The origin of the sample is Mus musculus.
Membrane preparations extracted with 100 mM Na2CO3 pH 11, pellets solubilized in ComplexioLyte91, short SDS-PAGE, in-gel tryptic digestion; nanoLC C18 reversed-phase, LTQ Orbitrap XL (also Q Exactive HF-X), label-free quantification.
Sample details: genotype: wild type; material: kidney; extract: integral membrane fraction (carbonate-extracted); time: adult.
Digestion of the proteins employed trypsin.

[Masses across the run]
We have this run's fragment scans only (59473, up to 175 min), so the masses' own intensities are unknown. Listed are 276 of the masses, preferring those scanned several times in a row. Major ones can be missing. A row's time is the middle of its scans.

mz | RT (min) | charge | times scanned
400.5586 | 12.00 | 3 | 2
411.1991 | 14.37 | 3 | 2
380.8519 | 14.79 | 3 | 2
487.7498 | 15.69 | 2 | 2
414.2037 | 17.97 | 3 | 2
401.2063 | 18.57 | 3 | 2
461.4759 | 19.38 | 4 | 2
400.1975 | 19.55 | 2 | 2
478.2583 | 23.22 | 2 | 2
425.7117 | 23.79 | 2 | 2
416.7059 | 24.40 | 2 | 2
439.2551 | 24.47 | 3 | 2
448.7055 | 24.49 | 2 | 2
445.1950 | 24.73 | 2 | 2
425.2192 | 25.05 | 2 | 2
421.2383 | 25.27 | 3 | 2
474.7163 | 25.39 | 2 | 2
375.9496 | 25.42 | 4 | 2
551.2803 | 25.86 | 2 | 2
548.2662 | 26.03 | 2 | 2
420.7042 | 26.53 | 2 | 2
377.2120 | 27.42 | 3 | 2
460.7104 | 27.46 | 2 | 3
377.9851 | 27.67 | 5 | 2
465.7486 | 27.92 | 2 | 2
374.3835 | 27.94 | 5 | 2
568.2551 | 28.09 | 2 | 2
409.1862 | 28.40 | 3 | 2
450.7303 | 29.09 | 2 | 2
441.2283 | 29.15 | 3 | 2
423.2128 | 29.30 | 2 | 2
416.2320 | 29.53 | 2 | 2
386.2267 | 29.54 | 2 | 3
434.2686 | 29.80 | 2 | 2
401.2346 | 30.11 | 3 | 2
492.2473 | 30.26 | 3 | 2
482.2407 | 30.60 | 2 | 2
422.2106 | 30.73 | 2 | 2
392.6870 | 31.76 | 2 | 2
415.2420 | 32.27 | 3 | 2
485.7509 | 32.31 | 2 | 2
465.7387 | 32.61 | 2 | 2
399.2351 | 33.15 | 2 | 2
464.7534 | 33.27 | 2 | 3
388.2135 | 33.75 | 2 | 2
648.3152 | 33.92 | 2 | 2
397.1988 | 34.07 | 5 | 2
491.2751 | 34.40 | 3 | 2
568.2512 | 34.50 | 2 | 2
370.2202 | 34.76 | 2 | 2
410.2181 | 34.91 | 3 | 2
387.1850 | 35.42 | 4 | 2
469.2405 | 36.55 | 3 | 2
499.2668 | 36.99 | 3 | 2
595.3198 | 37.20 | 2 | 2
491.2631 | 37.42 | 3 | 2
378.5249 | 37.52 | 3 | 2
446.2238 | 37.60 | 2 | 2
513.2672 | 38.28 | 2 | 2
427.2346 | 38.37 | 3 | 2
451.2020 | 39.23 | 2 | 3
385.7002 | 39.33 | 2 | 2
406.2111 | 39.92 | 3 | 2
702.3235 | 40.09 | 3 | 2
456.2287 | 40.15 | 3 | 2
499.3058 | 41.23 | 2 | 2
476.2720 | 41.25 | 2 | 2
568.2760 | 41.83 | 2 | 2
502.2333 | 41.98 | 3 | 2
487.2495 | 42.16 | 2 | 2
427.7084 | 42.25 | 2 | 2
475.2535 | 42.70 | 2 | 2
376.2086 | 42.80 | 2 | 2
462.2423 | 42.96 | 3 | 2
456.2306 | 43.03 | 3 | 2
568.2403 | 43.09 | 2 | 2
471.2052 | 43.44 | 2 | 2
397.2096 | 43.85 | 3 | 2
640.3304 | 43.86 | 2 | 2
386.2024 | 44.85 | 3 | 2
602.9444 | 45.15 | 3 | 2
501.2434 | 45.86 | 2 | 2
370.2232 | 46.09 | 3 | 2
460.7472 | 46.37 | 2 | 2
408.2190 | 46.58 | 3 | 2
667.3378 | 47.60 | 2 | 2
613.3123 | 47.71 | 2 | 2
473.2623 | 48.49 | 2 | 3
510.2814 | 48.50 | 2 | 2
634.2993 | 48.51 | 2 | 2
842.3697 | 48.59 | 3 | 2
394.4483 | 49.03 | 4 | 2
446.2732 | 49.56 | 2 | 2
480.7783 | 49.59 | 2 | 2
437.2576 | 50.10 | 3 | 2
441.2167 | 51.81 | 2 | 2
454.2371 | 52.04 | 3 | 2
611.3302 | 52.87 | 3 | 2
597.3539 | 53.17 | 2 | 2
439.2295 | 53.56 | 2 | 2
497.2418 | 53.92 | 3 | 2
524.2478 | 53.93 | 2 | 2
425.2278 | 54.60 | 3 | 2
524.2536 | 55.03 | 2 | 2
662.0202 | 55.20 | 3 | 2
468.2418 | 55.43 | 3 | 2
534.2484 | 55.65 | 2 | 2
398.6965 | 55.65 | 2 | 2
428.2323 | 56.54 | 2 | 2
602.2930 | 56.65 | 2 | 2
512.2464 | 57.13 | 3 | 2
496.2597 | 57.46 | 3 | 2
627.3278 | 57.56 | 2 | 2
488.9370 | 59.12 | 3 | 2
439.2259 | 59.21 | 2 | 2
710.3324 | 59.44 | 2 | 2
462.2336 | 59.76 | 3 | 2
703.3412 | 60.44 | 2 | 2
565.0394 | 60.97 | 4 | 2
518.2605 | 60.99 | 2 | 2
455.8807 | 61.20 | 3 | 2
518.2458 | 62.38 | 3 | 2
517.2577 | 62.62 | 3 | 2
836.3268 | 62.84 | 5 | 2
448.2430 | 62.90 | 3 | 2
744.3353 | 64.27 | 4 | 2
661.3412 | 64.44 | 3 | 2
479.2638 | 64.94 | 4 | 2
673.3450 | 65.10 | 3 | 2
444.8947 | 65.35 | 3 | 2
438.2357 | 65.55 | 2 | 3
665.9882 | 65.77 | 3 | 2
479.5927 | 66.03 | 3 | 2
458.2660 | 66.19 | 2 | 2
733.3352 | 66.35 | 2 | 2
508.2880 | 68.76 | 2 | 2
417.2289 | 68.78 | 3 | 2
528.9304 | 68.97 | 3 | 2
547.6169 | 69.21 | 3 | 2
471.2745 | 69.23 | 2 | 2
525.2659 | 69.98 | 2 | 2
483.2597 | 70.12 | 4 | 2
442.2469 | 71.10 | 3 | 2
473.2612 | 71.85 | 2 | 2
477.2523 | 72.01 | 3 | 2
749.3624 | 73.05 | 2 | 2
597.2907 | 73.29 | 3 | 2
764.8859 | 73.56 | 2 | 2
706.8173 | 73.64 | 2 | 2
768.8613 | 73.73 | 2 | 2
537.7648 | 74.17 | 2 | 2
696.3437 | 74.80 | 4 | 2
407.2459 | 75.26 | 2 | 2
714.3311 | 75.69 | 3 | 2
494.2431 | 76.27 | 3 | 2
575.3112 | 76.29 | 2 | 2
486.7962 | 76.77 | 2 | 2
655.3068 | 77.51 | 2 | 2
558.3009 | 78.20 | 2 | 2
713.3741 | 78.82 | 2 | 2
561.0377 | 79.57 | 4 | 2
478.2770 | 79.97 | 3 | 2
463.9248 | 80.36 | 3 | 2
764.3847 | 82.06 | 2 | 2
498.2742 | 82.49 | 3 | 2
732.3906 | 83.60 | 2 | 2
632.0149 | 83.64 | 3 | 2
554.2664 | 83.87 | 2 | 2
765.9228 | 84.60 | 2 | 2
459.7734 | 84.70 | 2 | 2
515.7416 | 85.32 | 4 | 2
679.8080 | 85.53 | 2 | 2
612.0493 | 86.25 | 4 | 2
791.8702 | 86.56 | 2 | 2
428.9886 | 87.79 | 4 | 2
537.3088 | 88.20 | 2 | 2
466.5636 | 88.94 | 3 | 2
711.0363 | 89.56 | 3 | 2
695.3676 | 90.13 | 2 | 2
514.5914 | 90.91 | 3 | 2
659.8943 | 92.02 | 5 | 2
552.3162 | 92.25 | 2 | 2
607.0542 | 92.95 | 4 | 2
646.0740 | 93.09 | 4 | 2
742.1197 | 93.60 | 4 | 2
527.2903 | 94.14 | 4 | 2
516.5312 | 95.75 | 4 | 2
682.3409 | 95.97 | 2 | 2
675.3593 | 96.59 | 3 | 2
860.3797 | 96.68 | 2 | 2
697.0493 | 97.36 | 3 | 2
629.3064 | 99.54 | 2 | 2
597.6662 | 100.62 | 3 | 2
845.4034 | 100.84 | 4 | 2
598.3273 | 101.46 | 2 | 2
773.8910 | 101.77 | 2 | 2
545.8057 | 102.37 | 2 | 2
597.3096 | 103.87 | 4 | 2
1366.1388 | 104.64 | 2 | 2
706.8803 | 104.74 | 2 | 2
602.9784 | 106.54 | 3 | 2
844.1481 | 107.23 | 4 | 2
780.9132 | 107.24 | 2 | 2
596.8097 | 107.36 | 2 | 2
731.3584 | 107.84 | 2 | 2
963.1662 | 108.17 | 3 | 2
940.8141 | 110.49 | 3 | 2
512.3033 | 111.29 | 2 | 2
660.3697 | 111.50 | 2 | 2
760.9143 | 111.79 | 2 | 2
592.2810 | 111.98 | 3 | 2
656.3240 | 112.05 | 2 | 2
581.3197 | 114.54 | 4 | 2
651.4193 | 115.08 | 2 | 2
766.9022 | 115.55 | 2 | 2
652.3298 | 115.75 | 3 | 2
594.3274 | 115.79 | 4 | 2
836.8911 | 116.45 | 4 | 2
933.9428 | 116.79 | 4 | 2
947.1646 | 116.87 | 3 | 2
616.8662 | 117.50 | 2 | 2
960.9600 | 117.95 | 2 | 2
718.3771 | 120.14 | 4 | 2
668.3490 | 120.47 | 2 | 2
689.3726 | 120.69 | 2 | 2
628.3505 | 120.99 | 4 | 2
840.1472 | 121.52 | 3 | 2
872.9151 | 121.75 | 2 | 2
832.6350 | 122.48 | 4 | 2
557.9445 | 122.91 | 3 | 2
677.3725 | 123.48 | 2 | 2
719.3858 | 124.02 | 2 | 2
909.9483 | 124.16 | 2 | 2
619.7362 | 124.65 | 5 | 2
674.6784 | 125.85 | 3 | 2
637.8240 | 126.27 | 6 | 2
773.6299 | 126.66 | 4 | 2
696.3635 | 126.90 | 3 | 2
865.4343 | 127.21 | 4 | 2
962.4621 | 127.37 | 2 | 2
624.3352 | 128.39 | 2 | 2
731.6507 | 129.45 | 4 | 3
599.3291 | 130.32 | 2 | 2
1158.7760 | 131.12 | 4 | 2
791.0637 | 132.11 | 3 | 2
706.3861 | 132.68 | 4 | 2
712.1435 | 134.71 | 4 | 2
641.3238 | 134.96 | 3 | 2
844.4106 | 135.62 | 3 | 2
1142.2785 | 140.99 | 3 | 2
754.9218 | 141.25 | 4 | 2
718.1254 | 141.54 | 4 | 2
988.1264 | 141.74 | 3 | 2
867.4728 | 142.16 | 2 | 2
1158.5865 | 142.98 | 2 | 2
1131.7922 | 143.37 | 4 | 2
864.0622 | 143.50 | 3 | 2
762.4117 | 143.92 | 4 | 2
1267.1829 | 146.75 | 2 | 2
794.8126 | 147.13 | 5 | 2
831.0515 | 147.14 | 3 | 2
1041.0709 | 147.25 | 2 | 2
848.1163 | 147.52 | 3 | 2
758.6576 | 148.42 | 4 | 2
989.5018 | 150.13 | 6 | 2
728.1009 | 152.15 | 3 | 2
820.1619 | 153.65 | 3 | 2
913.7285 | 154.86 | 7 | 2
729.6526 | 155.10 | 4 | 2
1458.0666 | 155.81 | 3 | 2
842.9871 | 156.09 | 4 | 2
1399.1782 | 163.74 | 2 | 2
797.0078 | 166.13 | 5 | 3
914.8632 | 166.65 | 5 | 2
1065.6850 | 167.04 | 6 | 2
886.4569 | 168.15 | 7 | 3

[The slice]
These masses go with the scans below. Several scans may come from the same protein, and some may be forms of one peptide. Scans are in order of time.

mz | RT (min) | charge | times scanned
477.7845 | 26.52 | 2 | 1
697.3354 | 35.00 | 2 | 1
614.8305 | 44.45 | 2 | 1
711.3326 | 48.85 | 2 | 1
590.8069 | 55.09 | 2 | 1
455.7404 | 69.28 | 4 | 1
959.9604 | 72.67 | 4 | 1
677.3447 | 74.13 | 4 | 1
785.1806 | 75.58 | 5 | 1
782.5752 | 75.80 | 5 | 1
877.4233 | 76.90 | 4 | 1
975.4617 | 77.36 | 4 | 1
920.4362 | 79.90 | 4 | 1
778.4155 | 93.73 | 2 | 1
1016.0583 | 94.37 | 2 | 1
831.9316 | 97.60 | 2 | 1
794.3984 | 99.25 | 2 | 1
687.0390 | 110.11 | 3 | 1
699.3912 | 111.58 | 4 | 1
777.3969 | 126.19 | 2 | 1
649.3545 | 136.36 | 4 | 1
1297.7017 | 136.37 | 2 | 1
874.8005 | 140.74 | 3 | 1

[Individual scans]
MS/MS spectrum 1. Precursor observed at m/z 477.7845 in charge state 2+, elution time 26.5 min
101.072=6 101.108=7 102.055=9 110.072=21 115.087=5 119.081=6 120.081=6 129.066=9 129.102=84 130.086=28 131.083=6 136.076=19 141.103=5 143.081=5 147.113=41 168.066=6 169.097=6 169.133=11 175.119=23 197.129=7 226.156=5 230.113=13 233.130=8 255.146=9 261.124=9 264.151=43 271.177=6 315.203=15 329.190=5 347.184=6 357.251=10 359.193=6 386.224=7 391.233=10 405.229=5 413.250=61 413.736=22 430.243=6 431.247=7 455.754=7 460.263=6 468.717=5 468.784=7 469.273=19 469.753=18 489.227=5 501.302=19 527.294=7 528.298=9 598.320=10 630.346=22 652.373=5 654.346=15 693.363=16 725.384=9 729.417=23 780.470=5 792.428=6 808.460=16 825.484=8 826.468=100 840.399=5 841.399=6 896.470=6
Proposed peptide: KPVQ[+0.9840]SGPLK
Confidence: high
Close rivals: none
From: MICOS complex subunit Mic60 (Immt, Q8CAQ8)
Fragment matches:
ion	m/z
y1	147.113
y3	357.251
y5	501.302
y6	630.346
y7	729.417
y8	826.468
y8^2	413.736
b2	226.156
b6	598.320
b8	808.460
y1-18	129.102
y1-17	130.086
y8-17^2	405.229
a1	101.108
parent-18^2	468.784
parent-17^2	469.273

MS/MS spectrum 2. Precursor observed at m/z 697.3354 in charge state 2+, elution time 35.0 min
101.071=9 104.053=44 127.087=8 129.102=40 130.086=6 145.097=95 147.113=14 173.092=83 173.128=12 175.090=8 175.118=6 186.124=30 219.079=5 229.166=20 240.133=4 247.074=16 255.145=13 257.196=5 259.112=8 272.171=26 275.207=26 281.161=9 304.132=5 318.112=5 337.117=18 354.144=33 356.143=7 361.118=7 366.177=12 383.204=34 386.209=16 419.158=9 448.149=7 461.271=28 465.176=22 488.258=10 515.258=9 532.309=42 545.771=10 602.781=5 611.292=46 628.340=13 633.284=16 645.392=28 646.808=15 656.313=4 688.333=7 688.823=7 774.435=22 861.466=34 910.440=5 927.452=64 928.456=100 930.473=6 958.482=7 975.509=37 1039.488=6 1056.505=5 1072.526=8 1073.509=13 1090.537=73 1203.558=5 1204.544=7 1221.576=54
Proposed peptide: TAMDNSEIAGEKK
Confidence: high
Close rivals: none
From: MICOS complex subunit Mic60 (Immt, Q8CAQ8)
Fragment matches:
ion	m/z
y1	147.113
y2	275.207
y4	461.271
y5	532.309
y6	645.392
y7	774.435
y8	861.466
y9	975.509
y9^2	488.258
y10	1090.537
y10^2	545.771
y11	1221.576
y11^2	611.292
y12^2	646.808
b2	173.092
b3	304.132
b4	419.158
y1-18	129.102
y1-17	130.086
y2-18	257.196
y9-17	958.482
y10-18	1072.526
y10-17	1073.509
y11-18	1203.558
y11-17	1204.544
y11-17^2	602.781
a2	145.097
parent-18^2	688.333
parent-17^2	688.823
MD-28 internal	219.079
MD internal	247.074
AMD internal	318.112
MDN internal	361.118
MDNS internal	448.149
M immonium	104.053

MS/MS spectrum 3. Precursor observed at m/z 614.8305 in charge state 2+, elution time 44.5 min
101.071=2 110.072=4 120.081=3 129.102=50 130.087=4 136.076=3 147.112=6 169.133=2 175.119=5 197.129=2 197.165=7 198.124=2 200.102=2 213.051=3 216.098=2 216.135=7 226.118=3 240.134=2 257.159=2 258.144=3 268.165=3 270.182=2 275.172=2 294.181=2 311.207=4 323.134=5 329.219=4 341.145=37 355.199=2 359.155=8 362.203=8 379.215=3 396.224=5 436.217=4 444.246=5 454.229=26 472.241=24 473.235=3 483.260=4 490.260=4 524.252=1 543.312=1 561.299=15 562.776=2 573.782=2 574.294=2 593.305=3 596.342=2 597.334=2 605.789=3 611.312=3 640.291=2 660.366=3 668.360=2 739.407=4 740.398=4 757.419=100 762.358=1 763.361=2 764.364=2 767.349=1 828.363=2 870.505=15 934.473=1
Proposed peptide: [+27.9949]-DSKLPVAQSQK
Confidence: fairly high
Close rivals: none
From: MICOS complex subunit Mic60 (Immt, Q8CAQ8)
Fragment matches:
ion	m/z
y1	147.112
y2	275.172
y3	362.203
y4	490.260
y5	561.299
y6	660.366
y7	757.419
y7^2	379.215
y8	870.505
b3	359.155
b4	472.241
b6	668.360
y1-18	129.102
y1-17	130.087
y2-18	257.159
y2-17	258.144
y4-17	473.235
y7-17	740.398
b2-18	213.051
b3-18	341.145
b4-18	454.229
a4	444.246
PV-28 internal	169.133
PV internal	197.129
SK-18 internal	198.124
AQ internal	200.102
QS internal	216.098
SK internal	216.135
PVA internal	268.165
SKL-18 internal	311.207
SKL internal	329.219
PVAQ internal	396.224
PVAQS internal	483.260
PVAQSQ internal	611.312
Q immonium	101.071

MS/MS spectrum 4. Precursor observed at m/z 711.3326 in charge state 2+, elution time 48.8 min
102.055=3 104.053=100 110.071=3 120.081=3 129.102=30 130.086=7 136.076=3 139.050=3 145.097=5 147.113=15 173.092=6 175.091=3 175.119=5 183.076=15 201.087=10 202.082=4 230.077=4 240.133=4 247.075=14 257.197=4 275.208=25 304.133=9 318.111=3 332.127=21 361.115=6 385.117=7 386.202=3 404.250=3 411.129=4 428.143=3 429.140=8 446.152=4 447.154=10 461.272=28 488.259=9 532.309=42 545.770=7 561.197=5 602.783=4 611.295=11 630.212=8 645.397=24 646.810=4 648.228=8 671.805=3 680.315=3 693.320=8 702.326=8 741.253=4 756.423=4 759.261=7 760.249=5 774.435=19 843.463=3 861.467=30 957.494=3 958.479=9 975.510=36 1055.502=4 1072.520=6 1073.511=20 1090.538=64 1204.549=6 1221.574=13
Compared with scan 2, this peptide measures about 27.99 Da heavier. Shared peaks include scan 2's y8, y9, y9^2, y10, y10^2, y11, y11^2 and y12^2. Shifted by that mass: that scan's b2 to 201.087, b3 to 332.127, b4 to 447.154.
Proposed peptide: [+27.9949]-TAMDNSEIAGEKK
Confidence: fairly high
Close rivals: none
From: MICOS complex subunit Mic60 (Immt, Q8CAQ8)
Fragment matches:
ion	m/z
y1	147.113
y2	275.208
y3	404.250
y4	461.272
y5	532.309
y6	645.397
y7	774.435
y8	861.467
y9	975.510
y9^2	488.259
y10	1090.538
y10^2	545.770
y11	1221.574
y11^2	611.295
y12^2	646.810
b2	201.087
b3	332.127
b4	447.154
b5	561.197
b6	648.228
y1-18	129.102
y1-17	130.086
y2-18	257.197
y7-18	756.423
y8-18	843.463
y9-18	957.494
y9-17	958.479
y10-18	1072.520
y10-17	1073.511
y11-17	1204.549
y11-17^2	602.783
b2-18	183.076
b4-18	429.140
b7-18	759.261
b7-17	760.249
a1	102.055
a2	173.092
a3	304.133
parent-18^2	702.326
NS internal	202.082
DN internal	230.077
MD internal	247.075
AMD internal	318.111
MDN internal	361.115
AGEK internal	386.202
DNSE internal	446.152
M immonium	104.053

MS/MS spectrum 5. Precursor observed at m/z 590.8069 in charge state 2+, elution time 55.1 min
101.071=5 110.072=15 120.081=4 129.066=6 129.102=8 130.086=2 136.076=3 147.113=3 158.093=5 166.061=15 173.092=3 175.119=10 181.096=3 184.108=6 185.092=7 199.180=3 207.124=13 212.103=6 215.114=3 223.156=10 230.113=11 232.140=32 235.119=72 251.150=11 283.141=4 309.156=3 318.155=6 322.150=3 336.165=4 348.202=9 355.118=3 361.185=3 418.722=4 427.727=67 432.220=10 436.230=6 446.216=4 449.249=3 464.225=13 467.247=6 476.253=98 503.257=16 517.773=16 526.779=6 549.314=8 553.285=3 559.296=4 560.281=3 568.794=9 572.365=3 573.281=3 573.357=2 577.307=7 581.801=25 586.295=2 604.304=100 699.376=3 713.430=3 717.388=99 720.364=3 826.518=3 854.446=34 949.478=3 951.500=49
Proposed peptide: GATPHITAAEGR
Confidence: high
Close rivals: none
From: MICOS complex subunit Mic60 (Immt, Q8CAQ8)
Fragment matches:
ion	m/z
y1	175.119
y2	232.140
y3	361.185
y4	432.220
y5	503.257
y6	604.304
y7	717.388
y8	854.446
y8^2	427.727
y9	951.500
y9^2	476.253
y10^2	526.779
b2	129.066
b3	230.113
b5	464.225
b6	577.307
b10	949.478
y1-17	158.093
y2-17	215.114
y6-18	586.295
y7-18	699.376
y8-18^2	418.722
y9-18^2	467.247
y10-18^2	517.773
y11-18^2	553.285
b3-18	212.103
b4-18	309.156
b5-18	446.216
b6-18	559.296
a2	101.071
a5	436.230
a6	549.314
parent-18^2	581.801
AT internal	173.092
PH-28 internal	207.124
HI-28 internal	223.156
PH internal	235.119
HI internal	251.150
TPH-18 internal	318.155
TPH internal	336.165
PHI internal	348.202
TPHI internal	449.249
H immonium	110.072

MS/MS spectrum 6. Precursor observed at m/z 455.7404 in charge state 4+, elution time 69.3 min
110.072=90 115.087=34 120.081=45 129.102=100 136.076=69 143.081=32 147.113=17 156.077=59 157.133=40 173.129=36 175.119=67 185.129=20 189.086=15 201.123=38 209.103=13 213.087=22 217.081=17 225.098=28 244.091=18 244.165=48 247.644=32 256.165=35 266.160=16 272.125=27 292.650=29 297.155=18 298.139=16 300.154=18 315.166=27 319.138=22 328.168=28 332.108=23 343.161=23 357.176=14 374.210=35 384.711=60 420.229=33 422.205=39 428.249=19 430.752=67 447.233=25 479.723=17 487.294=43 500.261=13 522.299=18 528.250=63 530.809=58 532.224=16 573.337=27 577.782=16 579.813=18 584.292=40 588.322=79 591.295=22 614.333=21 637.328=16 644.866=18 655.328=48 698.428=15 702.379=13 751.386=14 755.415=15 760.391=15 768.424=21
Proposed peptide: LSTDDLN[+0.9840]SLIAHAHRR
Confidence: high
Close rivals: none
From: MICOS complex subunit Mic60 (Immt, Q8CAQ8)
Fragment matches:
ion	m/z
y1	175.119
y6^2	374.210
y7^2	430.752
y8^2	487.294
y9^2	530.809
y10^2	588.322
y11^2	644.866
y12^2	702.379
b2	201.123
b5	532.224
y10-17^2	579.813
a2	173.129
TDD internal	332.108
H immonium	110.072

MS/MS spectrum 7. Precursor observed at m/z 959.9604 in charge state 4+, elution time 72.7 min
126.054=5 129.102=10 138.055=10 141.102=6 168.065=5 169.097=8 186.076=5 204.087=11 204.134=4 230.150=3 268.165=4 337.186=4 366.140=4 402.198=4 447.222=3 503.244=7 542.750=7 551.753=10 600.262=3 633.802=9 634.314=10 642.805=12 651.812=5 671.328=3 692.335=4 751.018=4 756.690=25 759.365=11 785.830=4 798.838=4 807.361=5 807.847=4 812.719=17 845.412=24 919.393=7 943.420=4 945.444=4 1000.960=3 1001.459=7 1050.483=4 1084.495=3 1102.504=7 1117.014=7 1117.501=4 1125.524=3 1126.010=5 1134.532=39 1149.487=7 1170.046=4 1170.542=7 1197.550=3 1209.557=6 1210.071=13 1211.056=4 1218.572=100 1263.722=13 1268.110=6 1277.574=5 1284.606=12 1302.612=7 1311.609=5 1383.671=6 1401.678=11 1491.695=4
Proposed peptide: TKGDTPASAGDTLSVPAPAVQHEDTIKTEC[+57.0215]PNTNEGK
Confidence: high
Close rivals: none
From: a variant or close relative of MICOS complex subunit Mic60 (Immt, Q8CAQ8)
Fragment matches:
ion	m/z
y2	204.134
y4	447.222
y7	759.365
y8	919.393
y10	1149.487
y11	1277.574
y13	1491.695
y17^2	1000.960
y18^2	1050.483
y20^2	1134.532
y20^3	756.690
y21^2	1170.046
y22^2	1218.572
y22^3	812.719
y23^2	1268.110
y24^2	1311.609
b2	230.150
b4	402.198
b5	503.244
b7	671.328
b11	1001.459
b12	1102.504
b12^2	551.753
b14	1302.612
b14^2	651.812
b15	1401.678
y1-18	129.102
y20-18^2	1125.524
y20-17^2	1126.010
y22-18^2	1209.557
y22-17^2	1210.071
b12-18	1084.495
b12-18^2	542.750
b14-18	1284.606
b14-18^2	642.805
b15-18	1383.671
b15-18^2	692.335
PA-28 internal	141.102
PA internal	169.097
VPA internal	268.165
PAPA internal	337.186
y21^2 isotope	1170.542

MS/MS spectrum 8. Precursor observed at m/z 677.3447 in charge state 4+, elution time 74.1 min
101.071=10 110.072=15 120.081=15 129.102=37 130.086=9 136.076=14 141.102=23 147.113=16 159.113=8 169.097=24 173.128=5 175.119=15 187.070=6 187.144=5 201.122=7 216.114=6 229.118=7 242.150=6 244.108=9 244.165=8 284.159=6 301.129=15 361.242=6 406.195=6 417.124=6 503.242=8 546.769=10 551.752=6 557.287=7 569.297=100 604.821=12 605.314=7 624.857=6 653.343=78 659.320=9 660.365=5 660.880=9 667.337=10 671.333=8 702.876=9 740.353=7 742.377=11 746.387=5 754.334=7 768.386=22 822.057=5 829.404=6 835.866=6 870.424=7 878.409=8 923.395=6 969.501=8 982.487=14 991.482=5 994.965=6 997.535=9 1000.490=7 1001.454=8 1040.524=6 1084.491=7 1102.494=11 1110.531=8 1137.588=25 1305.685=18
Relative to scan 7, the neutral mass is about 1130.46 Da lighter. The peaks in common include scan 7's b5, b7, b11, b12 and b12^2. Shifted by that mass, divided by the ion's charge: that scan's y11 to 147.113 (y1 here), y20^2 to 569.297 (y10^2 here), y21^2 to 604.821 (y11^2 here), y22^2 to 653.343 (y12^2 here), y23^2 to 702.876 (y13^2 here).
Proposed peptide: TKGDTPASAGDTLSVPAPAVQHEDTIK
Confidence: high
Close rivals: none
From: a variant or close relative of MICOS complex subunit Mic60 (Immt, Q8CAQ8)
Fragment matches:
ion	m/z
y1	147.113
y3	361.242
y5	605.314
y6	742.377
y7	870.424
y8	969.501
y9	1040.524
y10	1137.588
y10^2	569.297
y11^2	604.821
y12	1305.685
y12^2	653.343
y13^2	702.876
y14^2	746.387
b5	503.242
b7	671.333
b9	829.404
b11	1001.454
b12	1102.494
b12^2	551.752
y1-18	129.102
y1-17	130.086
b8-18	740.353
b9-18^2	406.195
b12-18	1084.491
PA-28 internal	141.102
PA internal	169.097
LS-28 internal	173.128
LS internal	201.122
SVP internal	284.159
Q immonium	101.071
H immonium	110.072

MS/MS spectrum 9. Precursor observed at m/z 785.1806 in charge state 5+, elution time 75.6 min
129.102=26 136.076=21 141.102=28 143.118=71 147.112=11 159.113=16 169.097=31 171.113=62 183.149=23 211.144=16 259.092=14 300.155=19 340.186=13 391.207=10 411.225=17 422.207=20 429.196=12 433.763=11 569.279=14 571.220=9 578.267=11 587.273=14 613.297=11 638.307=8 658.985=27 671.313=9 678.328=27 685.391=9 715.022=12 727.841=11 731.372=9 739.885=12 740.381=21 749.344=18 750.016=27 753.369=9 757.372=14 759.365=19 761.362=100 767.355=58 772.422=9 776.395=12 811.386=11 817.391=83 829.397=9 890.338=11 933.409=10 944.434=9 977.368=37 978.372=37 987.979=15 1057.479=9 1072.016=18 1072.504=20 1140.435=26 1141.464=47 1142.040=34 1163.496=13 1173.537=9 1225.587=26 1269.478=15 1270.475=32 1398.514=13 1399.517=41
Proposed peptide: TKGDTPASAAGDTLSVPAPAVQHEDTIKTEC[+71.0371]PNTNEGK
Confidence: low
Close rivals: none
From: a variant or close relative of MICOS complex subunit Mic60 (Immt, Q8CAQ8), if the peptide is right
Fragment matches:
ion	m/z
y1	147.112
y7	759.365
y8	933.409
y10	1163.496
y13^2	753.369
y20^3	761.362
y22^2	1225.587
y22^3	817.391
b9	829.397
b12	1072.504
b13	1173.537
b13^2	587.273
y1-18	129.102
b9-18	811.386
b13-18^2	578.267
b15-18^2	678.328
b17-18^2	776.395

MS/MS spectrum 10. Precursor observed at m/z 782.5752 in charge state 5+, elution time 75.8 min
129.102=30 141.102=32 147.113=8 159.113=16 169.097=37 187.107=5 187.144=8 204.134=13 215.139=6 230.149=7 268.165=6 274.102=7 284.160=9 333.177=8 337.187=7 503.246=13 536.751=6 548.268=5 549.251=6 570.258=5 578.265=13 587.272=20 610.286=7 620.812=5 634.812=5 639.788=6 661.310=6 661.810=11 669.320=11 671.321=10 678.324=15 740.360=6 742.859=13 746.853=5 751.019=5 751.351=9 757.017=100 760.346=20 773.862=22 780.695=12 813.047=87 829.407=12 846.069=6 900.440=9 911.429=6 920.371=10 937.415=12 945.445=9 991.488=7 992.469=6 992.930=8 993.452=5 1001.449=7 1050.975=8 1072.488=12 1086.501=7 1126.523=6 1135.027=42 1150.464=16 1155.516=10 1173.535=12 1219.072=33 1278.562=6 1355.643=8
Proposed peptide: TKGDTPASAAGDTLSVPAPAVQHEDTIKTEC[+57.0215]PNTN[+0.9840]EGK
Confidence: low
Close rivals: TKGDTPASAAGDTLSVPAPAVQHEDTIKTEC[+57.0215]PN[+0.9840]TNEGK - low
From: a variant or close relative of MICOS complex subunit Mic60 (Immt, Q8CAQ8)
Fragment matches (best match):
ion	m/z
y1	147.113
y2	204.134
y3	333.177
y5	549.251
y7	760.346
y8	920.371
y10	1150.464
y11	1278.562
y11^2	639.788
y13^2	746.853
y16^2	937.415
y17^2	1001.449
y18^2	1050.975
y19^2	1086.501
y20^2	1135.027
y20^3	757.017
y21^3	780.695
y22^2	1219.072
y22^3	813.047
y23^3	846.069
b2	230.149
b5	503.246
b9	829.407
b10	900.440
b12	1072.488
b12^2	536.751
b13	1173.535
b13^2	587.272
y1-18	129.102
y2-17	187.107
y17-17^2	992.930
b8-18	740.360
b13-18	1155.516
b13-18^2	578.265
b14-18^2	634.812
b15-18	1355.643
b15-18^2	678.324
PA-28 internal	141.102
PA internal	169.097
TL-28 internal	187.144
TL internal	215.139
VPA internal	268.165
GDT internal	274.102
SVP internal	284.160
PAPA internal	337.187

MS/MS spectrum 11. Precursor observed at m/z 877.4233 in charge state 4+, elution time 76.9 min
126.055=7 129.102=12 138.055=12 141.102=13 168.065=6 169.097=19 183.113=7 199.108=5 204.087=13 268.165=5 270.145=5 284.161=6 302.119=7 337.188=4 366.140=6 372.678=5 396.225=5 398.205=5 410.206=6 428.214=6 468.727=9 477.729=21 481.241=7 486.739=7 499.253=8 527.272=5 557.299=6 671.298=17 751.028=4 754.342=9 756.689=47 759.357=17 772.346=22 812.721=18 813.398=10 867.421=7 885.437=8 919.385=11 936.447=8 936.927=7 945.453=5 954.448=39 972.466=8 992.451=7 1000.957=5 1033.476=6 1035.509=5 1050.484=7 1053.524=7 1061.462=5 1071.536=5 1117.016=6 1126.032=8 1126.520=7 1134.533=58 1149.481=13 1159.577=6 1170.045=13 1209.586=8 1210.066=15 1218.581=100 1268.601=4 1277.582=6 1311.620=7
Proposed peptide: TPASAAGDTLSVPAPAVQHEDTIKTEC[+57.0215]PNTNEGK
Confidence: high
Close rivals: none
From: a variant or close relative of MICOS complex subunit Mic60 (Immt, Q8CAQ8)
Fragment matches:
ion	m/z
y7	759.357
y8	919.385
y10	1149.481
y11	1277.582
y16^2	936.927
y17^2	1000.957
y18^2	1050.484
y20^2	1134.533
y20^3	756.689
y21^2	1170.045
y22^2	1218.581
y22^3	812.721
y24^2	1311.620
b2	199.108
b3	270.145
b5	428.214
b6	499.253
b8	671.298
b9	772.346
b10	885.437
b11	972.466
b12	1071.536
y1-18	129.102
y17-17^2	992.451
y20-17^2	1126.032
y22-18^2	1209.586
y22-17^2	1210.066
b5-18	410.206
b6-18	481.241
b9-18	754.342
b10-18	867.421
b11-18	954.448
b12-18	1053.524
PA-28 internal	141.102
PA internal	169.097
VPA internal	268.165
SVP internal	284.161
PAPA internal	337.188
PAVQ internal	396.225
PASAA internal	398.205

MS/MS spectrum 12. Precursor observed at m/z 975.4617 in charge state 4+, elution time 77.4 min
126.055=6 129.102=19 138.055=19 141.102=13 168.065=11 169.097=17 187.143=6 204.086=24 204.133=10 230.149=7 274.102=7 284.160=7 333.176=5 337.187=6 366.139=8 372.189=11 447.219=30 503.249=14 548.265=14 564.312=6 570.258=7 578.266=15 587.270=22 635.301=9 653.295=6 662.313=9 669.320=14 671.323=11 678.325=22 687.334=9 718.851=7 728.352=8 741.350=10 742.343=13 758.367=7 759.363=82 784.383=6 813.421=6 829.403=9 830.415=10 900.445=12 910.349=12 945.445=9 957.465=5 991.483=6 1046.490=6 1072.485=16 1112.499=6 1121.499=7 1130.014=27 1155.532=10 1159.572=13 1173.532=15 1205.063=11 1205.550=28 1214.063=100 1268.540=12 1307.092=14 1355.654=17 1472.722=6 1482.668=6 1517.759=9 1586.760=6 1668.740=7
Proposed peptide: TKGDTPASAAGDTLSVPAPAVQHEDTIKTEC[+47.9847]PNTNEGK
Confidence: fairly high
Close rivals: none
From: a variant or close relative of MICOS complex subunit Mic60 (Immt, Q8CAQ8)
Fragment matches:
ion	m/z
y2	204.133
y3	333.176
y4	447.219
y5	548.265
y6	662.313
y7	759.363
y8	910.349
y11	1268.540
y13	1482.668
y20^2	1130.014
y22^2	1214.063
y24^2	1307.092
b2	230.149
b5	503.249
b7	671.323
b8	758.367
b9	829.403
b10	900.445
b11	957.465
b12	1072.485
b13	1173.532
b13^2	587.270
b15^2	687.334
b16	1472.722
y1-18	129.102
y7-17	742.343
y20-17^2	1121.499
y22-18^2	1205.063
y22-17^2	1205.550
b8-17	741.350
b13-18	1155.532
b13-18^2	578.266
b14-17^2	635.301
b15-18	1355.654
b15-18^2	678.325
b16-17^2	728.352
PA-28 internal	141.102
PA internal	169.097
GDT internal	274.102
SVP internal	284.160
PAPA internal	337.187
PAPAVQ internal	564.312

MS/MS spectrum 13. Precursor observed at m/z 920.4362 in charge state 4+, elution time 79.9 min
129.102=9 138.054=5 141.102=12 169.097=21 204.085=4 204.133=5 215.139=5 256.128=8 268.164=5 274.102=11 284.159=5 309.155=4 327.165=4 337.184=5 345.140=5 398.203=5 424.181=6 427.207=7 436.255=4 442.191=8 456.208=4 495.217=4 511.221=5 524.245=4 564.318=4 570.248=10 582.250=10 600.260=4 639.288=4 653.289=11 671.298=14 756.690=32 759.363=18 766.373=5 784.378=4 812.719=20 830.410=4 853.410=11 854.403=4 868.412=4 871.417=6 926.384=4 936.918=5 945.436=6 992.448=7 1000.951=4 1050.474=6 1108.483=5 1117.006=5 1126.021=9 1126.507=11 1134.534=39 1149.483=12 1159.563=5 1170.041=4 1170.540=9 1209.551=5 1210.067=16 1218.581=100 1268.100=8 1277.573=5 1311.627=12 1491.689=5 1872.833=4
Compared with scan 11, the neutral mass is about 172.05 Da heavier. The peaks in common include scan 11's y17^2, y18^2, y20^2, y20^3, y21^2, y22^2, y22^3 and y24^2. Moved by the same mass: scan 11's b3 to 442.191 (b5 here), b5 to 600.260 (b7 here), b6 to 671.298 (b8 here).
Proposed peptide: GDTPASAAGDTLSVPAPAVQHEDTIKTEC[+57.0215]PNTNEGK
Confidence: fairly high
Close rivals: none
From: a variant or close relative of MICOS complex subunit Mic60 (Immt, Q8CAQ8)
Fragment matches:
ion	m/z
y2	204.133
y7	759.363
y10	1149.483
y11	1277.573
y11^2	639.288
y13	1491.689
y16	1872.833
y16^2	936.918
y17^2	1000.951
y18^2	1050.474
y20^2	1134.534
y20^3	756.690
y21^2	1170.041
y22^2	1218.581
y22^3	812.719
y23^2	1268.100
y24^2	1311.627
b3	274.102
b5	442.191
b7	600.260
b8	671.298
y1-18	129.102
y17-17^2	992.448
y20-17^2	1126.021
y22-18^2	1209.551
y22-17^2	1210.067
b5-18	424.181
b6-18	511.221
b7-18	582.250
b8-18	653.289
b11-18	926.384
b13-18	1126.507
PA-28 internal	141.102
PA internal	169.097
TL internal	215.139
PAS internal	256.128
VPA internal	268.164
SVP internal	284.159
PASA internal	327.165
PAPA internal	337.184
TNE internal	345.140
PASAA internal	398.203
PAPAV internal	436.255
y21^2 isotope	1170.540

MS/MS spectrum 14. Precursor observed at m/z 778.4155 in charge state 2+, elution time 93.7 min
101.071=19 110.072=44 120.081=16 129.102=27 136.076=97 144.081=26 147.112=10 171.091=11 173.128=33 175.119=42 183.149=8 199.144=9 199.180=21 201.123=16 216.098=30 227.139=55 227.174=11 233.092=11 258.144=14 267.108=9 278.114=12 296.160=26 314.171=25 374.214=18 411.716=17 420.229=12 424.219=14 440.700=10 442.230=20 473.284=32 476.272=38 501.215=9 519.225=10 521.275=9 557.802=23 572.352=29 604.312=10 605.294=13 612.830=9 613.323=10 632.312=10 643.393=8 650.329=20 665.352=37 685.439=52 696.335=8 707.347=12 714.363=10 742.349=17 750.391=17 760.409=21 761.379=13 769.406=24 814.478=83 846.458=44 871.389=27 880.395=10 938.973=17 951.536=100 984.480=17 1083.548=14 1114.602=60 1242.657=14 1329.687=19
Proposed peptide: [+27.9949]-VVSQYHELVVQAR
Confidence: fairly high
Close rivals: none
From: MICOS complex subunit Mic60 (Immt, Q8CAQ8)
Fragment matches:
ion	m/z
y1	175.119
y3	374.214
y4	473.284
y5	572.352
y6	685.439
y7	814.478
y8	951.536
y8^2	476.272
y9	1114.602
y9^2	557.802
y10	1242.657
y11	1329.687
y11^2	665.352
b2	227.139
b3	314.171
b4	442.230
b5	605.294
b6	742.349
b7	871.389
b8	984.480
b9	1083.548
y10-18^2	612.830
y10-17^2	613.323
b3-18	296.160
b4-18	424.219
a2	199.144
parent-18^2	769.406
SQ internal	216.098
HE internal	267.108
Q immonium	101.071
H immonium	110.072
Y immonium	136.076

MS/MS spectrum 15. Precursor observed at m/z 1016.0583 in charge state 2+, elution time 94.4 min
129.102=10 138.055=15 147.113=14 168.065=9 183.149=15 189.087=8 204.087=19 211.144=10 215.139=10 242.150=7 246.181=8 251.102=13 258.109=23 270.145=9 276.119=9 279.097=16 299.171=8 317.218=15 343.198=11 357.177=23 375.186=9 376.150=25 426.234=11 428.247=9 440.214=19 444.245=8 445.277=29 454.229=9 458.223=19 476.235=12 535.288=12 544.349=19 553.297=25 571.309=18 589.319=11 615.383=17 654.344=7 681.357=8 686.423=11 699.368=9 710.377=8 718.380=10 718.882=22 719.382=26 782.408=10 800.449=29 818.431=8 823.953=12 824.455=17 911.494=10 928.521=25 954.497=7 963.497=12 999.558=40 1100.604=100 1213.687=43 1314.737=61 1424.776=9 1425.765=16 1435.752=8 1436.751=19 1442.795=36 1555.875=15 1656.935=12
Proposed peptide: TSSVTLQTITAQNAAVQAVK
Confidence: high
Close rivals: none
From: MICOS complex subunit Mic60 (Immt, Q8CAQ8)
Fragment matches:
ion	m/z
y1	147.113
y2	246.181
y3	317.218
y4	445.277
y5	544.349
y6	615.383
y7	686.423
y9	928.521
y10	999.558
y11	1100.604
y12	1213.687
y13	1314.737
y14	1442.795
y15	1555.875
y16	1656.935
b2	189.087
b3	276.119
b4	375.186
b5	476.235
b6	589.319
b8	818.431
y1-18	129.102
y4-17	428.247
y9-17	911.494
y14-18	1424.776
y14-17	1425.765
b3-18	258.109
b4-18	357.177
b5-18	458.223
b6-18	571.309
b7-18	699.368
TL internal	215.139
LQ internal	242.150
AVQ internal	299.171
TLQ internal	343.198
TLQT internal	444.245

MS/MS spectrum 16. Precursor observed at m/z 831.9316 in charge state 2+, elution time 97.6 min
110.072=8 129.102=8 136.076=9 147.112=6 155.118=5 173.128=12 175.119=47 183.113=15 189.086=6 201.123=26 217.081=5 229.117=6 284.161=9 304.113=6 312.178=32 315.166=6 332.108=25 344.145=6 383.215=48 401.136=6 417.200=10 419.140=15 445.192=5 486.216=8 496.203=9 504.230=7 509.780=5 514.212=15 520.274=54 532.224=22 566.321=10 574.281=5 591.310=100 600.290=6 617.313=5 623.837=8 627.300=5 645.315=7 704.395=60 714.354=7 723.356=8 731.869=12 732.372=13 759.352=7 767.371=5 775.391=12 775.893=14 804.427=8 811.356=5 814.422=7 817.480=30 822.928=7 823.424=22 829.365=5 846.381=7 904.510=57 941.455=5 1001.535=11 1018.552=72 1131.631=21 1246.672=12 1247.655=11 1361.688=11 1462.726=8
Against scan 6, this peptide measures about 157.08 Da lighter. Shared peaks include that scan's b2, b5 and y1. Shifted by that mass, divided by the ion's charge: that scan's y10^2 to 509.780 (y9^2 here), y11^2 to 566.321 (y10^2 here), y12^2 to 623.837 (y11^2 here).
Proposed peptide: LSTDDLNSLIAHAHR
Confidence: high
Close rivals: none
From: MICOS complex subunit Mic60 (Immt, Q8CAQ8)
Fragment matches:
ion	m/z
y1	175.119
y2	312.178
y3	383.215
y4	520.274
y5	591.310
y6	704.395
y7	817.480
y8	904.510
y9	1018.552
y9^2	509.780
y10	1131.631
y10^2	566.321
y11	1246.672
y11^2	623.837
y12	1361.688
y13	1462.726
y13^2	731.869
y14^2	775.391
b2	201.123
b4	417.200
b5	532.224
b6	645.315
b7	759.352
b8	846.381
y5-17	574.281
y9-17	1001.535
y13-17^2	723.356
b2-18	183.113
b3-18	284.161
b5-18	514.212
b6-18	627.300
b8-17	829.365
b9-18	941.455
a2	173.128
a5	504.230
a6	617.313
parent-18^2	822.928
parent-17^2	823.424
ST internal	189.086
TD internal	217.081
DL internal	229.117
STD internal	304.113
LNS internal	315.166
TDD internal	332.108
DDL internal	344.145
STDD internal	419.140
TDDL internal	445.192
H immonium	110.072
y13^2 isotope	732.372
y14^2 isotope	775.893

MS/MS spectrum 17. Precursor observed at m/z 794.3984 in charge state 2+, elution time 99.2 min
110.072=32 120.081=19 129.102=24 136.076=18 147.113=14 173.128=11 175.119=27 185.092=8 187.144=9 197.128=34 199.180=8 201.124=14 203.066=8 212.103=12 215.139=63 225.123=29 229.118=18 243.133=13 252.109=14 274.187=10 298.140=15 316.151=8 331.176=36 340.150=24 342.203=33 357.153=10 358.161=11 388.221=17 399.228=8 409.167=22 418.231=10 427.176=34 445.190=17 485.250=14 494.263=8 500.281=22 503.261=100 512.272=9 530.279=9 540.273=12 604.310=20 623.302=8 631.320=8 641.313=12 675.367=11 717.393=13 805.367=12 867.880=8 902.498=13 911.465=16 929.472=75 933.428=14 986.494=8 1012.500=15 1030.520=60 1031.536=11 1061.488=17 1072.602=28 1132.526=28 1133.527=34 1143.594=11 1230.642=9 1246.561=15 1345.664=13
Proposed peptide: ELDSITPDITP[+15.9949]GWK
Confidence: medium
Close rivals: ELDSITPDITPGW[+15.9949]K - very low
From: MICOS complex subunit Mic60 (Immt, Q8CAQ8), if the peptide is right
Fragment matches (best match):
ion	m/z
y1	147.113
y4	503.261
y5	604.310
y6	717.393
y8	929.472
y9	1030.520
y10	1143.594
y11	1230.642
y12	1345.664
b2	243.133
b3	358.161
b4	445.190
y1-18	129.102
y4-18	485.250
y8-18	911.465
y9-18	1012.500
b2-18	225.123
b3-18	340.150
b6-18	641.313
a2	215.139
SI-28 internal	173.128
SI internal	201.124
DS internal	203.066
LD internal	229.118
LDS-18 internal	298.140
LDS internal	316.151
P[+15.9949]GW internal	357.153

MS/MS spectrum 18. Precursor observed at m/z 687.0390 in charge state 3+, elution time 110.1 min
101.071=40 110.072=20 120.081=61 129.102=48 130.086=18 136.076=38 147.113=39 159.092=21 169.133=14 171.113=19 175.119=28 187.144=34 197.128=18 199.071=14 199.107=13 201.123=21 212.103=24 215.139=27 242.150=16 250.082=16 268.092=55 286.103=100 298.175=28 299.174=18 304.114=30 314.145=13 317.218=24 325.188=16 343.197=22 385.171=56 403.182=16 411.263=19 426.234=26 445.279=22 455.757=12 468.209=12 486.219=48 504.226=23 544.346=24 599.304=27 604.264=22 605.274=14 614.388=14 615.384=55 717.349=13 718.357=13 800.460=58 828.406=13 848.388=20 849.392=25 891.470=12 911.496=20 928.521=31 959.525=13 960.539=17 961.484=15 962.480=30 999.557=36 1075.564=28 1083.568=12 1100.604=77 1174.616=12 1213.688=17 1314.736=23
Compared with scan 15, this peptide measures about 27.99 Da heavier. The peaks in common include that scan's y4, y5, y6, y9, y10, y11, y12 and y13. Shifted by that mass: that scan's b3 to 304.114, b4 to 403.182, b5 to 504.226.
Proposed peptide: [+27.9949]-TSSVTLQTITAQNAAVQAVK
Confidence: fairly high
Close rivals: none
From: MICOS complex subunit Mic60 (Immt, Q8CAQ8)
Fragment matches:
ion	m/z
y1	147.113
y3	317.218
y4	445.279
y5	544.346
y6	615.384
y8	800.460
y9	928.521
y10	999.557
y11	1100.604
y12	1213.688
y13	1314.736
b3	304.114
b4	403.182
b5	504.226
y1-18	129.102
y1-17	130.086
y9-17	911.496
y11-17	1083.568
b2-18	199.071
b3-18	286.103
b4-18	385.171
b5-18	486.219
b6-18	599.304
b8-18	828.406
AV internal	171.113
TL-28 internal	187.144
TL-18 internal	197.128
VT internal	201.123
TL internal	215.139
LQ internal	242.150
AQN internal	314.145
TLQ-18 internal	325.188
TLQ internal	343.197
Q immonium	101.071

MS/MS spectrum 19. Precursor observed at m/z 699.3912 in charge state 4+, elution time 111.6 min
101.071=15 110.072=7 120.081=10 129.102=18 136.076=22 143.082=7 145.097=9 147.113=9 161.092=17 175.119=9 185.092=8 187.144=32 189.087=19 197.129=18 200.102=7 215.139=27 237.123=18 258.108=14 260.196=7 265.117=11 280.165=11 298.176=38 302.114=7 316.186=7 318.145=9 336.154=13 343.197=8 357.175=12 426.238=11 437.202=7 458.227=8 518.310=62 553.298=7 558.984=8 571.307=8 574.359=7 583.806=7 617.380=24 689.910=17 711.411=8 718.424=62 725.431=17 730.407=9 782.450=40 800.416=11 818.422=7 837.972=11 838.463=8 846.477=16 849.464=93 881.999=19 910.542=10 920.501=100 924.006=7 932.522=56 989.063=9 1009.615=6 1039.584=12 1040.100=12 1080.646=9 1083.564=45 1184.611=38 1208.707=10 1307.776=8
Relative to scan 15, the neutral mass is about 763.43 Da heavier. The peaks in common include scan 15's b2, b8 and y1. Shifted by that mass: that scan's y2 to 1009.615 (y9 here), y3 to 1080.646 (y10 here), y4 to 1208.707 (y11 here), y5 to 1307.776 (y12 here).
Proposed peptide: TSSVTLQTITAQNAAVQAVKAHSNILK
Confidence: high
Close rivals: none
From: MICOS complex subunit Mic60 (Immt, Q8CAQ8)
Fragment matches:
ion	m/z
y1	147.113
y2	260.196
y3^2	187.144
y5	574.359
y6	711.411
y7	782.450
y8	910.542
y9	1009.615
y10	1080.646
y11	1208.707
y12	1307.776
y13^2	689.910
y14^2	725.431
y16^2	846.477
y17^2	881.999
y18^2	932.522
y19^2	989.063
y20^2	1039.584
b2	189.087
b8	818.422
y1-18	129.102
y16-17^2	837.972
y18-17^2	924.006
b3-18	258.108
b4-18	357.175
b5-18	458.227
b6-18	571.307
b8-18	800.416
a2	161.092
TLQ internal	343.197
Q immonium	101.071
H immonium	110.072
Likely co-fragmented peptide: LTTYAMTVPFVR (2+), giving y1 175.119, b2 215.139, b3 316.186, y4 518.310, y5 617.380, y6 718.424, y7 849.464, y8 920.501, y9 1083.564, y10 1184.611

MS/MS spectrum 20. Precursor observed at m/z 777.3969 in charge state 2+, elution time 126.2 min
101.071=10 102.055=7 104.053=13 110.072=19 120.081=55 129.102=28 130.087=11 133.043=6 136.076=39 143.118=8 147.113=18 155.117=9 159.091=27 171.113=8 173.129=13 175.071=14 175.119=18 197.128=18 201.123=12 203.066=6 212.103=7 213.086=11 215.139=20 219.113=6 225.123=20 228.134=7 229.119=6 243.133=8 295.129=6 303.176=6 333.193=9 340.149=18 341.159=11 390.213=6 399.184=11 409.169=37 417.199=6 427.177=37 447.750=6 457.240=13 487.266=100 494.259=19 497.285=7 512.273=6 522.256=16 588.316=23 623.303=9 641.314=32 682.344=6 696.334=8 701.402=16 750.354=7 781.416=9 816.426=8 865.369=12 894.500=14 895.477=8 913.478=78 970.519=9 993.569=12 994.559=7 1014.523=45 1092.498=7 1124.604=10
Proposed peptide: ELD[-18.0106]SITPDITPGWK
Confidence: medium
Close rivals: ELDS[-18.0106]ITPDITPGWK - very low
From: MICOS complex subunit Mic60 (Immt, Q8CAQ8)
Fragment matches (best match):
ion	m/z
y1	147.113
y2	333.193
y3	390.213
y4	487.266
y5	588.316
y6	701.402
y7	816.426
y8	913.478
y8^2	457.240
y9	1014.523
b2	243.133
b3	340.149
b4	427.177
b6	641.314
y1-18	129.102
y1-17	130.087
y8-18	895.477
b2-18	225.123
b4-18	409.169
b5-18	522.256
b6-18	623.303
a1	102.055
a2	215.139
SI-28 internal	173.129
SI internal	201.123
PD internal	213.086
DI internal	229.119
PGW internal	341.159
W immonium	159.091

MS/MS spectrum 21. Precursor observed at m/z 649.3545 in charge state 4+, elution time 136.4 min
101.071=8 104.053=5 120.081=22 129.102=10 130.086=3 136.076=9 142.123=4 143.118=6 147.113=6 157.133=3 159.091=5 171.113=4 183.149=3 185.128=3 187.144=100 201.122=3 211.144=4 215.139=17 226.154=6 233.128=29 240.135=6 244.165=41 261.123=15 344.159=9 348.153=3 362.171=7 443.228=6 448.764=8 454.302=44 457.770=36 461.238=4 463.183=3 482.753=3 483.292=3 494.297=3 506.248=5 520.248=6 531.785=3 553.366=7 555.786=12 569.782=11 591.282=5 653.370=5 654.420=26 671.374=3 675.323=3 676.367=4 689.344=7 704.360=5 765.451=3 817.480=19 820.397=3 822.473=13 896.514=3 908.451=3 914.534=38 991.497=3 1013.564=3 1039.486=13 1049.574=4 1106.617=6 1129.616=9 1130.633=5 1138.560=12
Proposed peptide: TIPYSDKLFGMVLGSAPYTVPLPK
Confidence: fairly high
Close rivals: none
From: MICOS complex subunit Mic60 (Immt, Q8CAQ8)
Fragment matches:
ion	m/z
y1	147.113
y2	244.165
y4	454.302
y5	553.366
y6	654.420
y7	817.480
y8	914.534
y8^2	457.770
y11	1129.616
b2	215.139
y1-18	129.102
y1-17	130.086
y2-18	226.154
y8-18^2	448.764
a2	187.144
LG-28 internal	143.118
LG internal	171.113
IP-28 internal	183.149
TV internal	201.122
IP internal	211.144
PY-28 internal	233.128
PY internal	261.123
PYT-18 internal	344.159
PYS internal	348.153
PYT internal	362.171
IPYS internal	461.238
PYSD internal	463.183
PYTVPL internal	671.374
PYSDKL internal	704.360
M immonium	104.053
F immonium	120.081
Y immonium	136.076
Likely co-fragmented peptide: IAGAGLLFVGGGIGGTILYAK (3+), giving b2 185.128, b6 483.292, y4 494.297, y7 765.451, y8 822.473, y12 1106.617

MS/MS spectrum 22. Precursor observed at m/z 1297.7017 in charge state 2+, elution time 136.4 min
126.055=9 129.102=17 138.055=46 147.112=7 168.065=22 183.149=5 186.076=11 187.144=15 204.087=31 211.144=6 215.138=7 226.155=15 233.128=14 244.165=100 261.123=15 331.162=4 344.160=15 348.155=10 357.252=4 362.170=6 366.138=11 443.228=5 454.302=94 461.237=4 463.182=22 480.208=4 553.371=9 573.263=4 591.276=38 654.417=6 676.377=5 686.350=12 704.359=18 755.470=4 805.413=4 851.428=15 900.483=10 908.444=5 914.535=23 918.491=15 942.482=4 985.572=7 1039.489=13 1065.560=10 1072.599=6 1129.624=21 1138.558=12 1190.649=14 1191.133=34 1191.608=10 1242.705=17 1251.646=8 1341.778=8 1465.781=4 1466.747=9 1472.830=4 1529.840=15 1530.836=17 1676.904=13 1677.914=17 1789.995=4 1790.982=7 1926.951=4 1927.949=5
Same neutral mass as scan 21, in a different charge state and at about the same time. Recurring here: that scan's b2, y1, y2, y4, y5, y6, y8 and y11.
Proposed peptide: TIPYSDKLFGMVLGSAPYTVPLPK
Confidence: high
Close rivals: none
From: MICOS complex subunit Mic60 (Immt, Q8CAQ8)
Fragment matches:
ion	m/z
y1	147.112
y2	244.165
y3	357.252
y4	454.302
y5	553.371
y6	654.417
y8	914.535
y9	985.572
y10	1072.599
y11	1129.624
y12	1242.705
y13	1341.778
y14	1472.830
y15	1529.840
y16	1676.904
y17	1789.995
y22^2	1190.649
b2	215.138
b7	805.413
b8	918.491
b9	1065.560
b13	1465.781
y1-18	129.102
y2-18	226.155
b8-18	900.483
a2	187.144
IP-28 internal	183.149
IP internal	211.144
PY-28 internal	233.128
PY internal	261.123
SDK internal	331.162
PYT-18 internal	344.160
PYS internal	348.155
PYT internal	362.170
IPYS internal	461.237
PYSD internal	463.182
PYSDK internal	591.276
PYSDKL internal	704.359
y15 isotope	1530.836
y16 isotope	1677.914

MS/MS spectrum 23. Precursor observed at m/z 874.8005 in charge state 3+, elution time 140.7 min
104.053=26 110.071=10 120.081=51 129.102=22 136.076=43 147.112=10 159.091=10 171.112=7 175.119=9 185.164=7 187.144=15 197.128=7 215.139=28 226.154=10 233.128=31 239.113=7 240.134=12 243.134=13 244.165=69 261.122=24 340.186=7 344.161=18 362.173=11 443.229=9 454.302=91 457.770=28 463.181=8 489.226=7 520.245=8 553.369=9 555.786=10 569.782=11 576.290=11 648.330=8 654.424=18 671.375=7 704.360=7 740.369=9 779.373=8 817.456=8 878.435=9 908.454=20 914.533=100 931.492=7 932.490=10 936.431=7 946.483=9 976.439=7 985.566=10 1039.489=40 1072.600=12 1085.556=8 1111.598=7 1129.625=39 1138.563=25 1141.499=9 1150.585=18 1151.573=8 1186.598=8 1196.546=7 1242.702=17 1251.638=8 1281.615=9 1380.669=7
Relative to scan 21, the neutral mass is about 27.99 Da heavier. The peaks in common include that scan's y1, y2, y4, y5, y6, y8, y8^2 and y11. Shifted by that mass: that scan's b2 to 243.134.
Proposed peptide: [+27.9949]-TIPYSDKLFGMVLGSAPYTVPLPK
Confidence: medium
Close rivals: TIPYSDK[+27.9949]LFGMVLGSAPYTVPLPK - very low
From: MICOS complex subunit Mic60 (Immt, Q8CAQ8), if the peptide is right
Fragment matches (best match):
ion	m/z
y1	147.112
y2	244.165
y4	454.302
y5	553.369
y6	654.424
y8	914.533
y8^2	457.770
y9	985.566
y10	1072.600
y11	1129.625
y12	1242.702
b2	243.134
b3	340.186
b8	946.483
b10	1150.585
b11	1281.615
b12	1380.669
y1-18	129.102
y2-18	226.154
a2	215.139
LG internal	171.112
VP internal	197.128
PY-28 internal	233.128
PY internal	261.122
PYT-18 internal	344.161
PYT internal	362.173
PYSD internal	463.181
PYTVPL internal	671.375
PYSDKL internal	704.360
M immonium	104.053
F immonium	120.081
Y immonium	136.076

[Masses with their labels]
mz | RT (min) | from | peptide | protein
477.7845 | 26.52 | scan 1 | KPVQ[+0.9840]SGPLK | Immt
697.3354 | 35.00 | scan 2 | TAMDNSEIAGEKK | Immt
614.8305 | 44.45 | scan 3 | [+27.9949]-DSKLPVAQSQK | Immt
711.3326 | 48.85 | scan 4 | [+27.9949]-TAMDNSEIAGEKK | Immt
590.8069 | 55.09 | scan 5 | GATPHITAAEGR | Immt
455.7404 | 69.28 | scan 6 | LSTDDLN[+0.9840]SLIAHAHRR | Immt
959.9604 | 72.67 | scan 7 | TKGDTPASAGDTLSVPAPAVQHEDTIKTEC[+57.0215]PNTNEGK | a variant or close relative of Immt
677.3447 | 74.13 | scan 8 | TKGDTPASAGDTLSVPAPAVQHEDTIK | a variant or close relative of Immt
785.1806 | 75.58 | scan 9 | TKGDTPASAAGDTLSVPAPAVQHEDTIKTEC[+71.0371]PNTNEGK (only a guess) | a variant or close relative of Immt, if the peptide is right
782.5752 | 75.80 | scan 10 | TKGDTPASAAGDTLSVPAPAVQHEDTIKTEC[+57.0215]PNTN[+0.9840]EGK (site uncertain) | a variant or close relative of Immt
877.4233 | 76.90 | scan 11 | TPASAAGDTLSVPAPAVQHEDTIKTEC[+57.0215]PNTNEGK | a variant or close relative of Immt
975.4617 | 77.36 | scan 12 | TKGDTPASAAGDTLSVPAPAVQHEDTIKTEC[+47.9847]PNTNEGK | a variant or close relative of Immt
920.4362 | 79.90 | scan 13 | GDTPASAAGDTLSVPAPAVQHEDTIKTEC[+57.0215]PNTNEGK | a variant or close relative of Immt
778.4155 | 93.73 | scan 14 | [+27.9949]-VVSQYHELVVQAR | Immt
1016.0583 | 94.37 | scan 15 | TSSVTLQTITAQNAAVQAVK | Immt
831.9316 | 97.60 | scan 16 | LSTDDLNSLIAHAHR | Immt
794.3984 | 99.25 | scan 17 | ELDSITPDITP[+15.9949]GWK (uncertain) | Immt, if the peptide is right
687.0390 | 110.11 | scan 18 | [+27.9949]-TSSVTLQTITAQNAAVQAVK | Immt
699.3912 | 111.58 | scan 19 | TSSVTLQTITAQNAAVQAVKAHSNILK | Immt
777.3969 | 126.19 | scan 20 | ELD[-18.0106]SITPDITPGWK (site uncertain) | Immt
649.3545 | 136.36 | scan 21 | TIPYSDKLFGMVLGSAPYTVPLPK | Immt
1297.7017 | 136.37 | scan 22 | TIPYSDKLFGMVLGSAPYTVPLPK | Immt
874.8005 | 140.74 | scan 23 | [+27.9949]-TIPYSDKLFGMVLGSAPYTVPLPK (uncertain) | Immt, if the peptide is right

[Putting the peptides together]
- Scans 1, 2, 3, 4, 5, 6, 7, 8, 10, 11, 12, 13, 14, 15, 16, 18, 19, 20, 21 and 22: 16 peptides of MICOS complex subunit Mic60 (Immt, Q8CAQ8) or of its close relatives. Scans 9, 17 and 23 may belong here too.